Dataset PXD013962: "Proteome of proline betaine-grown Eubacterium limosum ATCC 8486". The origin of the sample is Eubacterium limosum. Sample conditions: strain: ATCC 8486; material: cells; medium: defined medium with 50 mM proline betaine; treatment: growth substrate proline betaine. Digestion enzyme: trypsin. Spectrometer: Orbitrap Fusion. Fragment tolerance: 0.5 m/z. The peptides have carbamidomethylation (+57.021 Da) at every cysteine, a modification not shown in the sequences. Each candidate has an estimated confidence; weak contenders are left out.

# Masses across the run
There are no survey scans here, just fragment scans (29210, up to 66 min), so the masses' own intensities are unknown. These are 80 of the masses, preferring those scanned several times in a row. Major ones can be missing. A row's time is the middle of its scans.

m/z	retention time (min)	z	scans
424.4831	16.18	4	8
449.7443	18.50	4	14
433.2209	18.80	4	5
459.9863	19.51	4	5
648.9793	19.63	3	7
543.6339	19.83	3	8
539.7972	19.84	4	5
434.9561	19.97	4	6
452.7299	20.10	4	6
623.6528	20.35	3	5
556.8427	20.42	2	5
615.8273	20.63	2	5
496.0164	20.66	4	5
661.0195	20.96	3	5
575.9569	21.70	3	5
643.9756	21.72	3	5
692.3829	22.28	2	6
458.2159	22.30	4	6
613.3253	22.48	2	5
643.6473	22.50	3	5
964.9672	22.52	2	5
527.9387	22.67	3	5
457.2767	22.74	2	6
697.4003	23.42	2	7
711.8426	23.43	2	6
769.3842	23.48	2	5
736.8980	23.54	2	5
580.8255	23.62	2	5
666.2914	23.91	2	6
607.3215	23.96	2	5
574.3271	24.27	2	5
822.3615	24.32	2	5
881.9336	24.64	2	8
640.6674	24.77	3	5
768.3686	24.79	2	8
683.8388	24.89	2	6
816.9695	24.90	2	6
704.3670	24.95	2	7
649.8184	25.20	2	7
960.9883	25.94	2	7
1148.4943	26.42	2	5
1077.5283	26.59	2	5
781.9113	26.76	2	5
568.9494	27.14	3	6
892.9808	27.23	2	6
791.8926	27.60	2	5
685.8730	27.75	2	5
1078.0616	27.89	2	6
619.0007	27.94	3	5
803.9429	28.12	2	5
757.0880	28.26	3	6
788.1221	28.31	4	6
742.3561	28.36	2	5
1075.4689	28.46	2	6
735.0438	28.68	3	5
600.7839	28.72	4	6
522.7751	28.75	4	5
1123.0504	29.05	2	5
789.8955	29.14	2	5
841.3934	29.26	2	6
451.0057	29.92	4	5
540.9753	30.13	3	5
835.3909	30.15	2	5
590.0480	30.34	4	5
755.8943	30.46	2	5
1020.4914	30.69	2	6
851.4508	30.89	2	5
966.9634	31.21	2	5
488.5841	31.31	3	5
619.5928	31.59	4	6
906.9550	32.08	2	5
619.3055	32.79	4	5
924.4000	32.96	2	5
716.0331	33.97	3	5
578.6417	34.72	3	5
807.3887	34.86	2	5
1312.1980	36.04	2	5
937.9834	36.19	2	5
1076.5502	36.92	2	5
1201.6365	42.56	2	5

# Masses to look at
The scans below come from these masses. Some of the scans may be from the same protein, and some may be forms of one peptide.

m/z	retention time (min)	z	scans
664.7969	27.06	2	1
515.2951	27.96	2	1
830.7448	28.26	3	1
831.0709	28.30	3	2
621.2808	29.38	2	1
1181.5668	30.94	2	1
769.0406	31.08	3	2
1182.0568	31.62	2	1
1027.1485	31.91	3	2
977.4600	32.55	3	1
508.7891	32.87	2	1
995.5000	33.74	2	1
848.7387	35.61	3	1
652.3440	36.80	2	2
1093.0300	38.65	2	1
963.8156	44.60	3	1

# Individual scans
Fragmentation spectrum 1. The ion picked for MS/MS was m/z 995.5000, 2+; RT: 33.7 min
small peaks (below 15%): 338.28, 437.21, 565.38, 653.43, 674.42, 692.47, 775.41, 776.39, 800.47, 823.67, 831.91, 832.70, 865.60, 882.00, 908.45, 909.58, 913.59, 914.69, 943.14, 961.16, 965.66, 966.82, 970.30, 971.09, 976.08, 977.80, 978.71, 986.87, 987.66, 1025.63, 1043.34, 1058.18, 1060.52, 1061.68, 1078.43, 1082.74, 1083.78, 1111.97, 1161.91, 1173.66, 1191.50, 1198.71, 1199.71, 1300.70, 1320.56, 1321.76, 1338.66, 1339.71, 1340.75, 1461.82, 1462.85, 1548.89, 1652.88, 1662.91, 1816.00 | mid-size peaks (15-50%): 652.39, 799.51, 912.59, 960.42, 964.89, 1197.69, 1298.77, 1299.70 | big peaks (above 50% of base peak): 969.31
Peak labels: 338.28 = y2 +YR | 437.21 = y3 +V | 565.38 = y4 +Q | 652.39 = y5 +S | 799.51 = y6 +F | 912.59 = y7 +L | 1025.63 = y8 +L | 1082.74 = y9 +G | 1197.69 = y10 +N[Deamidated] | 1298.77 = y11 +T | 1461.82 = y12 +Y | 1548.89 = y13 +S | 1662.91 = y14 +N | 831.91 = y14^2 | 692.47 = b6 | 908.45 = b8 +TN[Deamidated] | 1338.66 = b12 | 1652.88 = b15 +SQV | 1816.00 = b16 +Y | 674.42 = b6-H2O | 775.41 = b7-H2O | 1060.52 = b10-H2O | 1061.68 = b10-NH3 | 1173.66 = b11-H2O | 1321.76 = b12-NH3 | 986.87 = precursor-H2O^2 | 653.43 = y5 isotope | 800.47 = y6 isotope | 909.58 = b8 isotope | 913.59 = y7 isotope | 1083.78 = y9 isotope | 1198.71 = y10 isotope | 1299.70 = y11 isotope | 1339.71 = b12 isotope | 1462.85 = y12 isotope
Top candidate: EVVNSYTN[Deamidated]GLLFSQVYR, probability 99%

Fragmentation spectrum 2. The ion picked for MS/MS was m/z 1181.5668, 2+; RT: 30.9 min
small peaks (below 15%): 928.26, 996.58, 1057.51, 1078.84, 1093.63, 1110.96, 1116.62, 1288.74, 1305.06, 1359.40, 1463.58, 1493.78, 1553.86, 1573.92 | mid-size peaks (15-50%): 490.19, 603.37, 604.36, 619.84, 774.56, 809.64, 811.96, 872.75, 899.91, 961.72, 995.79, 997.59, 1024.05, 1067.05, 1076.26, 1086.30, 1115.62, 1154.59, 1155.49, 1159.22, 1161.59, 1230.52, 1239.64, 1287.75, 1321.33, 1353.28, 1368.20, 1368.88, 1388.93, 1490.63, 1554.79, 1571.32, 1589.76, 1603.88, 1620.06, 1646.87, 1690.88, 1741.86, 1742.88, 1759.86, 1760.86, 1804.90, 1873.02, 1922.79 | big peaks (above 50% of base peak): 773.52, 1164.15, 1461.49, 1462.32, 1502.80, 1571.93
Peak labels: 490.19 = y4 | 603.37 = y5 +I | 773.52 = y7 +GI | 1115.62 = y10 +NEV | 1287.75 = y12 +GD | 1502.80 = y14 +NT | 1603.88 = y15 +T | 1690.88 = y16 +S | 1804.90 = y17 +N | 1490.63 = b14 | 1589.76 = b15 +V | 1646.87 = b16 +G | 1759.86 = b17 +I | 1873.02 = b18 +I | 1057.51 = b10-H2O | 1741.86 = b17-H2O | 1230.52 = y11 or b12-NH3 | 774.56 = y7 isotope | 1116.62 = y10 isotope | 1288.74 = y12 isotope | 1760.86 = b17 isotope
Top candidate: VLTDENSTNTGDNEVGIIDDLK, probability 99%

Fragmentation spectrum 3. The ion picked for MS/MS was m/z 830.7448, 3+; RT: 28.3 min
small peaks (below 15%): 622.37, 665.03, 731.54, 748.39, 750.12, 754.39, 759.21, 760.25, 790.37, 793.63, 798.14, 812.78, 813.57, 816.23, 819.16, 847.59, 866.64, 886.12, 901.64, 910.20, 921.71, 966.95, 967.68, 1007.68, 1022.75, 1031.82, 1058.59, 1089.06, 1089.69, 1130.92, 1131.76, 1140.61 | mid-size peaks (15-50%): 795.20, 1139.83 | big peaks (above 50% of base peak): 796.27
Peak labels: 731.54 = y6 | 866.64 = y16^2 | 910.20 = y17^2 +S | 966.95 = y18^2 +N | 1089.06 = y20^2 +DE | 1139.83 = y21^2 +T | 795.20 = b15^2
Top candidate: VLTDENSTNTGDNEVGIIDDLKK, probability 90%

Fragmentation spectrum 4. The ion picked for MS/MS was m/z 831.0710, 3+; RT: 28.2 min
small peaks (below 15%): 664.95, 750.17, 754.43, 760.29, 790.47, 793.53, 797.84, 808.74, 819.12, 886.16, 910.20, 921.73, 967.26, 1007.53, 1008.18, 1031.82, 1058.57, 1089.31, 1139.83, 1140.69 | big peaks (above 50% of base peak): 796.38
Peak labels: 967.26 = y18^2 | 1139.83 = y21^2 +TDE | 760.29 = b7
Top candidate: VLTDEN[Deamidated]STNTGDNEVGIIDDLKK, probability 45% / VLTDENSTNTGDN[Deamidated]EVGIIDDLKK, probability 20% / VLTDENSTN[Deamidated]TGDNEVGIIDDLKK, probability 20%
Too few site-determining ions to place the modification firmly.

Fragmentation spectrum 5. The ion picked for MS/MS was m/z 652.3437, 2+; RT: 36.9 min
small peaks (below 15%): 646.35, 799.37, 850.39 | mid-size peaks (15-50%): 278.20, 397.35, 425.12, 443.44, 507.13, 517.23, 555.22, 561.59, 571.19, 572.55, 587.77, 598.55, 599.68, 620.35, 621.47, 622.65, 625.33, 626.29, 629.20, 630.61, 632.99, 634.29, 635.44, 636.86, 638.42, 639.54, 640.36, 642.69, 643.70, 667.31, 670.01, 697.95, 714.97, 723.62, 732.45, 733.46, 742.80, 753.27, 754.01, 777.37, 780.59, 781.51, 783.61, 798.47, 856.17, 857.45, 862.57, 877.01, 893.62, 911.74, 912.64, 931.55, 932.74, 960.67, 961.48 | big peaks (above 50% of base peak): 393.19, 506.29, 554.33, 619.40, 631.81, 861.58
Peak labels: 506.29 = y4 | 619.40 = y5 +I | 571.19 = b4 | 798.47 = b6 +NI | 554.33 = b4-NH3 | 643.70 = precursor-H2O^2 | 507.13 = y4 isotope | 555.22 = b4-NH3 isotope | 620.35 = y5 isotope | 799.37 = b6 isotope
Top candidate: WLRDNIFPDK, probability 55%

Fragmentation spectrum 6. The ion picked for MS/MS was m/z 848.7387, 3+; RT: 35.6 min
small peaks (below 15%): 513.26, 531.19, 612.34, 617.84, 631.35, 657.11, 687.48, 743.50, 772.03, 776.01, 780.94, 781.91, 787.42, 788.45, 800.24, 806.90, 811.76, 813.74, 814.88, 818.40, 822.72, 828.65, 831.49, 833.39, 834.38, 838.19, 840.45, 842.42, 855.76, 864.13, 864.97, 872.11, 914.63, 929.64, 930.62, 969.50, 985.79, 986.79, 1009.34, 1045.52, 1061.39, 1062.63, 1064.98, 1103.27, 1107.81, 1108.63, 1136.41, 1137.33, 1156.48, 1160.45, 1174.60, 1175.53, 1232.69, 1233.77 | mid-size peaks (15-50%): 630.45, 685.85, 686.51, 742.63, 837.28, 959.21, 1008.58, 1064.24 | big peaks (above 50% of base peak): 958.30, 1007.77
Peak labels: 787.42 = y7 | 685.85 = y12^2 | 742.63 = y13^2 +L | 864.13 = y15^2 +QD | 929.64 = y16^2 +M | 958.30 = y17^2 +G | 1007.77 = y18^2 +V | 1064.24 = y19^2 +L | 1107.81 = y20^2 +S | 630.45 = b7 | 818.40 = b9 +GM | 1061.39 = b11 +QD | 1174.60 = b12 +L | 1064.98 = b21^2 | 612.34 = b7-H2O | 1136.41 = y21^2 or y10 | 631.35 = b7 isotope | 1175.53 = b12 isotope
Top candidate: DSAGSLVGMQDLPHYADAALDLER, probability 99%

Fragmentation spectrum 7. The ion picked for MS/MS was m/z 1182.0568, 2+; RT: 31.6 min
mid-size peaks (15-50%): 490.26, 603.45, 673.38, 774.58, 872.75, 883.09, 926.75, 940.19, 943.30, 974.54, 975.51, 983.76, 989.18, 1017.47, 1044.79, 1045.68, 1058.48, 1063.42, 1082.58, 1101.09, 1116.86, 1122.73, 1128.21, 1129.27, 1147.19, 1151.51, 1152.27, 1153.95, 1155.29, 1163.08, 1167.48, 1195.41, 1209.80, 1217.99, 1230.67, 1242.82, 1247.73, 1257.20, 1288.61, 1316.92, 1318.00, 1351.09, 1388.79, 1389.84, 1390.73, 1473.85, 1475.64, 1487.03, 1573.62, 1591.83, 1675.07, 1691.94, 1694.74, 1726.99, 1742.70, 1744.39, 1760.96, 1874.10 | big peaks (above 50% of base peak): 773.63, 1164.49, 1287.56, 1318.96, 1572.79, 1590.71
Peak labels: 490.26 = y4 | 603.45 = y5 +I | 773.63 = y7 +GI | 872.75 = y8 +V | 1116.86 = y10 +N[Deamidated]E | 1389.84 = y13 +TGD | 1691.94 = y16 +STN | 974.54 = b9 | 1247.73 = b12 +TGD | 1590.71 = b15 +N[Deamidated]EV | 1760.96 = b17 +GI | 1874.10 = b18 +I | 983.76 = y9-H2O | 1058.48 = b10-NH3 | 1230.67 = b12-NH3 | 1572.79 = b15-H2O | 774.58 = y7 isotope | 1390.73 = y13 isotope | 1573.62 = b15-H2O isotope | 1591.83 = b15 isotope
Top candidate: VLTDENSTNTGDN[Deamidated]EVGIIDDLK, probability 40% / VLTDENSTN[Deamidated]TGDNEVGIIDDLK, probability 35% / VLTDEN[Deamidated]STNTGDNEVGIIDDLK, probability 15%
Too few site-determining ions to place the modification firmly.

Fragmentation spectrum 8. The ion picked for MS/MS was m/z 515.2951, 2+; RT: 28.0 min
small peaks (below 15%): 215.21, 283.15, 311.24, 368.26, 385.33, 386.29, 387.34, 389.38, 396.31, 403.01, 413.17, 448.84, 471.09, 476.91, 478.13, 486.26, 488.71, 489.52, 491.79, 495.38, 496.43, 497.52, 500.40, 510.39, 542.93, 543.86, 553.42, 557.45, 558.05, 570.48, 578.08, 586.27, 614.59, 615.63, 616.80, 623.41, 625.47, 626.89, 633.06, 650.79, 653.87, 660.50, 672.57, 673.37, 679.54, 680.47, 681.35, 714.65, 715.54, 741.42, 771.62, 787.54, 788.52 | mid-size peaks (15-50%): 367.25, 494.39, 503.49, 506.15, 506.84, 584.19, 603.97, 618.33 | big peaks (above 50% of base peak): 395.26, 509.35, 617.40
Peak labels: 389.38 = y3 +ELK | 617.40 = y5 +VE | 787.54 = y7 +GI | 413.17 = b4 | 395.26 = b4-H2O | 494.39 = b5-H2O | 623.41 = b6-H2O | 215.21 = a2 | 385.33 = y7-H2O^2 or a4 | 506.15 = precursor-H2O^2 | 396.31 = b4-H2O isotope | 495.38 = b5-H2O isotope | 618.33 = y5 isotope | 788.52 = y7 isotope
Top candidate: EIGIVEELK, probability 30%

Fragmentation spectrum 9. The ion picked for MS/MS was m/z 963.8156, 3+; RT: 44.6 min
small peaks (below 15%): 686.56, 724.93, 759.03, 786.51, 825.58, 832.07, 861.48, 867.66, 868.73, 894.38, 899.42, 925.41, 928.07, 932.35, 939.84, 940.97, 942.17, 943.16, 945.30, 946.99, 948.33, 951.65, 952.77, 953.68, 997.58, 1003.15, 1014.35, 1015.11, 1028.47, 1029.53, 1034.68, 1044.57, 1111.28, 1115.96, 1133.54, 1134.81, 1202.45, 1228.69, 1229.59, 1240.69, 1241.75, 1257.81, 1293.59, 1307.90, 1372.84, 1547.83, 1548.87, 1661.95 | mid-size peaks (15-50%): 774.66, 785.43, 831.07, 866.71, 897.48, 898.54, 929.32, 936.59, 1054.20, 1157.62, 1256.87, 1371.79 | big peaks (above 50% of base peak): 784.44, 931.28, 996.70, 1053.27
Peak labels: none made
Top candidate: unknown

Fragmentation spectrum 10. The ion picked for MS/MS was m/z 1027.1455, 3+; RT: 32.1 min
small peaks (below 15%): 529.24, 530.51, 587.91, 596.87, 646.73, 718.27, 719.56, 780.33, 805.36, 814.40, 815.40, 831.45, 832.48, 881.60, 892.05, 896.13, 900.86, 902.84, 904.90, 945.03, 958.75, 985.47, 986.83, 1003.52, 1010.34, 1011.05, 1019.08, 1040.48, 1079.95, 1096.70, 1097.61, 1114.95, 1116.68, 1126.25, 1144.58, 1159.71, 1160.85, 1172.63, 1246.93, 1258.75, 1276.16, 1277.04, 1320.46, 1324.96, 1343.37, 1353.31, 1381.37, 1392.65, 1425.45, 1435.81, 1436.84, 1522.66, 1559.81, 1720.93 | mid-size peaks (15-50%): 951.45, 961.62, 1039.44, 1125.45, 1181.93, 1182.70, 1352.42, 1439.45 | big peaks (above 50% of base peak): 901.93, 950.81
Peak labels: none made
Top candidate: unassigned

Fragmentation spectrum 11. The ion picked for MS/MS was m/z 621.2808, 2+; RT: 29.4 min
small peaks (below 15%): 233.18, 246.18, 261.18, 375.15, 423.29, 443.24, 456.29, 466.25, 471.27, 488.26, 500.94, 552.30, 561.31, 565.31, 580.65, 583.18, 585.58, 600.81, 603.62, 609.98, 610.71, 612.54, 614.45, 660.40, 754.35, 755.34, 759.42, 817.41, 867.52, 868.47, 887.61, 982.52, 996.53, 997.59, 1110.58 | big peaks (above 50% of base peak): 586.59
Peak labels: 423.29 = y3 +FEK | 552.30 = y4 +E | 754.35 = y6 +MA | 867.52 = y7 +I | 996.53 = y8 +E | 246.18 = b2 +MN | 375.15 = b3 +E | 488.26 = b4 +I | 471.27 = b4-NH3 | 612.54 = precursor-H2O^2 | 755.34 = y6 isotope | 868.47 = y7 isotope | 997.59 = y8 isotope
Top candidate: MNEIMAEFEK, probability 99%

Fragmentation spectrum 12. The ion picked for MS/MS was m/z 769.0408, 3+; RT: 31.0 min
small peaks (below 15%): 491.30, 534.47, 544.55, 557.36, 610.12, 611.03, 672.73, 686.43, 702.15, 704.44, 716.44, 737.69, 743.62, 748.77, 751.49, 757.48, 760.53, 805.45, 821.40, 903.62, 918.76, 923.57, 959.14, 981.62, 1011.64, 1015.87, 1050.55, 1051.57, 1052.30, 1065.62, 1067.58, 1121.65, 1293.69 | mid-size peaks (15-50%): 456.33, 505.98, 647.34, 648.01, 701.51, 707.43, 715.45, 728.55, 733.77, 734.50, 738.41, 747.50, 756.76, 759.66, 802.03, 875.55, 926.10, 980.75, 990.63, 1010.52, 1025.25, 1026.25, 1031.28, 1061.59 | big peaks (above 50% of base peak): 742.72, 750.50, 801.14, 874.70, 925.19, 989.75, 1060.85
Peak labels: 702.15 = y11^2 | 750.50 = y12^2 +P | 801.14 = y13^2 +T | 534.47 = y13^3 | 874.70 = y14^2 +F | 925.19 = y15^2 +T | 989.75 = y16^2 +E | 1025.25 = y17^2 +A | 1060.85 = y18^2 +A | 456.33 = b5 | 557.36 = b6 +T | 704.44 = b7 +F | 805.45 = b8 +T | 1065.62 = b19^2 | 686.43 = b7-H2O
Top candidate: ALAAETFTPEDWQYANAHLR with an M+1 precursor, probability 98%

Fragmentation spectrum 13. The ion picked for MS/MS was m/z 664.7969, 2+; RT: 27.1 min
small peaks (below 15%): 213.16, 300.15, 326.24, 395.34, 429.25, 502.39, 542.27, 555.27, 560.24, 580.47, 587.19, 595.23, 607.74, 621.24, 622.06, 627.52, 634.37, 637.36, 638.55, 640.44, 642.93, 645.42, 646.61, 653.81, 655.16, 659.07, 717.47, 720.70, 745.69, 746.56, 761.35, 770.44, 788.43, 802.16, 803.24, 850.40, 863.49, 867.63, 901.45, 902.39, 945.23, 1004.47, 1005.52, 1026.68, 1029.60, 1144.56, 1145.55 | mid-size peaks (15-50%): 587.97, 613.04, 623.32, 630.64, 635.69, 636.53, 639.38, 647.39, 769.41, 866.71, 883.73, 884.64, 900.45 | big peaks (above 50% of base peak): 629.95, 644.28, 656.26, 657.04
Peak labels: 395.34 = y3 +TFK | 555.27 = y4 +C | 769.41 = y6 +IT | 900.45 = y7 +M | 1029.60 = y8 +E | 1144.56 = y9 +D | 621.24 = y10^2 +P | 300.15 = b3 +SPD | 429.25 = b4 +E | 560.24 = b5 +M | 542.27 = b5-H2O | 770.44 = y6 isotope | 901.45 = y7 isotope
Top candidate: SPDEMITCTFK, probability 99%

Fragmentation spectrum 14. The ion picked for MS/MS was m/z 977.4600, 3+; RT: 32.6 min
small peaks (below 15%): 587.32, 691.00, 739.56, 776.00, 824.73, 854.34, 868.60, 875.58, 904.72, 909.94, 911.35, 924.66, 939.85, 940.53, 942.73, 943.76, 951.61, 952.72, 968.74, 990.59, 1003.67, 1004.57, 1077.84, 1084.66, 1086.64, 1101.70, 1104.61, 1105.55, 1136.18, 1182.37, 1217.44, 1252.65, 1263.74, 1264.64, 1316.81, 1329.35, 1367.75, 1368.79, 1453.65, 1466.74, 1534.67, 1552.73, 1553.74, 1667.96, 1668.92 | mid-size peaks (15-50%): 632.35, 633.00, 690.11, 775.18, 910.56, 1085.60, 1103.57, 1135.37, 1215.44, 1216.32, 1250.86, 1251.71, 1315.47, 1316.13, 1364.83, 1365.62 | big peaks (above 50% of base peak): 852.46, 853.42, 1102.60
Peak labels: 868.60 = y7 | 1263.74 = y11 | 632.35 = y11^2 | 690.11 = y12^2 +D | 739.56 = y13^2 +V | 775.18 = y14^2 +A | 824.73 = y15^2 +V | 939.85 = y17^2 +ET | 1077.84 = y19^2 +FE | 1135.37 = y20^2 +D | 1215.44 = y21^2 +C | 1250.86 = y22^2 +A | 1315.47 = y23^2 +E | 1364.83 = y24^2 +V | 1182.37 = b10 | 1453.65 = b13 +TVA | 1552.73 = b14 +V | 1329.35 = b24^2 | 1534.67 = b14-H2O | 1264.64 = y11 isotope | 1553.74 = b14 isotope
Top candidate: AMVEACDFEETVAVDPGQIHITQDVR, probability 99%

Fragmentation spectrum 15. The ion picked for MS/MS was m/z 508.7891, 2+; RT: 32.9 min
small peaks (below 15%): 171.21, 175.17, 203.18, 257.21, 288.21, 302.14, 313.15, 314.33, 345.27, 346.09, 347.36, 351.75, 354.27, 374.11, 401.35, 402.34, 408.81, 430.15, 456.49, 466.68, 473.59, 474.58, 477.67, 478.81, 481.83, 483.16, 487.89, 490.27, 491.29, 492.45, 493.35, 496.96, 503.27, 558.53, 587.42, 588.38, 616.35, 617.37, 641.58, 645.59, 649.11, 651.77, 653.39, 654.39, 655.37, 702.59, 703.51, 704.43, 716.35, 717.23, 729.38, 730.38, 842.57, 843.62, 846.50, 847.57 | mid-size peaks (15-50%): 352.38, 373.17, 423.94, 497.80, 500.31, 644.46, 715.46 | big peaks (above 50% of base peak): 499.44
Peak labels: 175.17 = y1 +R | 288.21 = y2 +I | 401.35 = y3 +I | 587.42 = y4 +W | 644.46 = y5 +G | 715.46 = y6 +A | 846.50 = y7 +M | 423.94 = y7^2 | 171.21 = b2 +GL | 302.14 = b3 +M | 373.17 = b4 +A | 430.15 = b5 +G | 616.35 = b6 +W | 729.38 = b7 +I | 842.57 = b8 +I | 345.27 = a4 | 499.44 = precursor-H2O^2 | 374.11 = b4 isotope | 588.38 = y4 isotope | 617.37 = b6 isotope | 645.59 = y5 isotope | 716.35 = y6 isotope | 730.38 = b7 isotope | 843.62 = b8 isotope | 847.57 = y7 isotope
Top candidate: GLMAGWIIR, probability 99%

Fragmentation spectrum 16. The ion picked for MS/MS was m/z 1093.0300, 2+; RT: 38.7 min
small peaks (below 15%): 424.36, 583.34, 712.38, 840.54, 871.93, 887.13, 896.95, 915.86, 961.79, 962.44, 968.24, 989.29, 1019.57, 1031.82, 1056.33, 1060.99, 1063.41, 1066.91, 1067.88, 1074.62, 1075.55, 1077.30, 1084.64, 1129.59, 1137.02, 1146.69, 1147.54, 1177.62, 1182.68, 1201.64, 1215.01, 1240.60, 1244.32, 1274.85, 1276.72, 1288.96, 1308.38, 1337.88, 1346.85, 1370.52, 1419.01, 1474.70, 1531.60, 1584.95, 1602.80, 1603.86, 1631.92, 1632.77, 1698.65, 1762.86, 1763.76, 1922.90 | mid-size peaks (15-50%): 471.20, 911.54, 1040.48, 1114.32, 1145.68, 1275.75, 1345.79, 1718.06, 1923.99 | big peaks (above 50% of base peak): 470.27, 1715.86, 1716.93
Peak labels: 470.27 = y5 | 583.34 = y6 +L | 712.38 = y7 +E | 840.54 = y8 +Q | 911.54 = y9 +A | 1040.48 = y10 +E | 1240.60 = y12 +EA | 1074.62 = b9 | 1145.68 = b10 +A | 1345.79 = b12 +EA | 1602.80 = b14 +QE | 1715.86 = b15 +L | 1584.95 = b14-H2O | 471.20 = y5 isotope | 1146.69 = b10 isotope | 1346.85 = b12 isotope | 1603.86 = b14 isotope | 1716.93 = b15 isotope
Top candidate: YEPVITEIEAEAQELPPAGE, probability 90%

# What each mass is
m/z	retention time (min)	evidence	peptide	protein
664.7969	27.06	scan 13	SPDEMITCTFK	yaaA
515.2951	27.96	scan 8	EIGIVEELK (only a guess)	Sigma E factor regulator (A0AAC9W2F8), if the peptide is right
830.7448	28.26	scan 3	VLTDENSTNTGDNEVGIIDDLKK	Colicin import membrane protein (A0AAC9W2M7)
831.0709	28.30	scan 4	VLTDEN[Deamidated]STNTGDNEVGIIDDLKK (only a guess)	Colicin import membrane protein (A0AAC9W2M7), if the peptide is right
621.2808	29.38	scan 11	MNEIMAEFEK	DUF2284 domain-containing protein (A0AAC9W1V9)
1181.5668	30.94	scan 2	VLTDENSTNTGDNEVGIIDDLK	Colicin import membrane protein (A0AAC9W2M7)
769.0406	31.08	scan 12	ALAAETFTPEDWQYANAHLR with an M+1 precursor	yaaA
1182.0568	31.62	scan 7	VLTDENSTNTGDN[Deamidated]EVGIIDDLK (site uncertain)	Colicin import membrane protein (A0AAC9W2M7)
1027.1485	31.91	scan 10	unknown	-
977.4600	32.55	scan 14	AMVEACDFEETVAVDPGQIHITQDVR	DUF2284 domain-containing protein (A0AAC9W1V9)
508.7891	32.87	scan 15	GLMAGWIIR	yaaA
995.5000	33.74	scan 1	EVVNSYTN[Deamidated]GLLFSQVYR	DUF2284 domain-containing protein (A0AAC9W1V9)
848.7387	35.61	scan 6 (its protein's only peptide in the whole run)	DSAGSLVGMQDLPHYADAALDLER	DUF3089 domain-containing protein (A0AAC9QWA6) (rests on one peptide)
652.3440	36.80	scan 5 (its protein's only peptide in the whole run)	WLRDNIFPDK (uncertain)	Xylulose kinase (A0A6N2ZY89), if the peptide is right (rests on one peptide)
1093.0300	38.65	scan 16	YEPVITEIEAEAQELPPAGE	Sigma E factor regulator (A0AAC9W2F8)
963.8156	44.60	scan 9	unknown	-

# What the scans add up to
- Scans 1, 11 and 14: 3 peptides of DUF2284 domain-containing protein (B2M23_01425, A0AAC9W1V9). These scans cover residues 7-32, 61-77 and 87-96 of its 179 residues.
- Scans 2, 3 and 7: 2 peptides of Colicin import membrane protein (B2M23_06215, A0AAC9W2M7). These scans cover residues 28-50 of its 326 residues. Scan 4 may belong here too.
- Scans 12, 13 and 15: 3 peptides of UPF0246 protein PTZ04_15575 (yaaA, A0ABT5URV1). These scans cover residues 86-105, 175-185 and 204-212 of its 253 residues.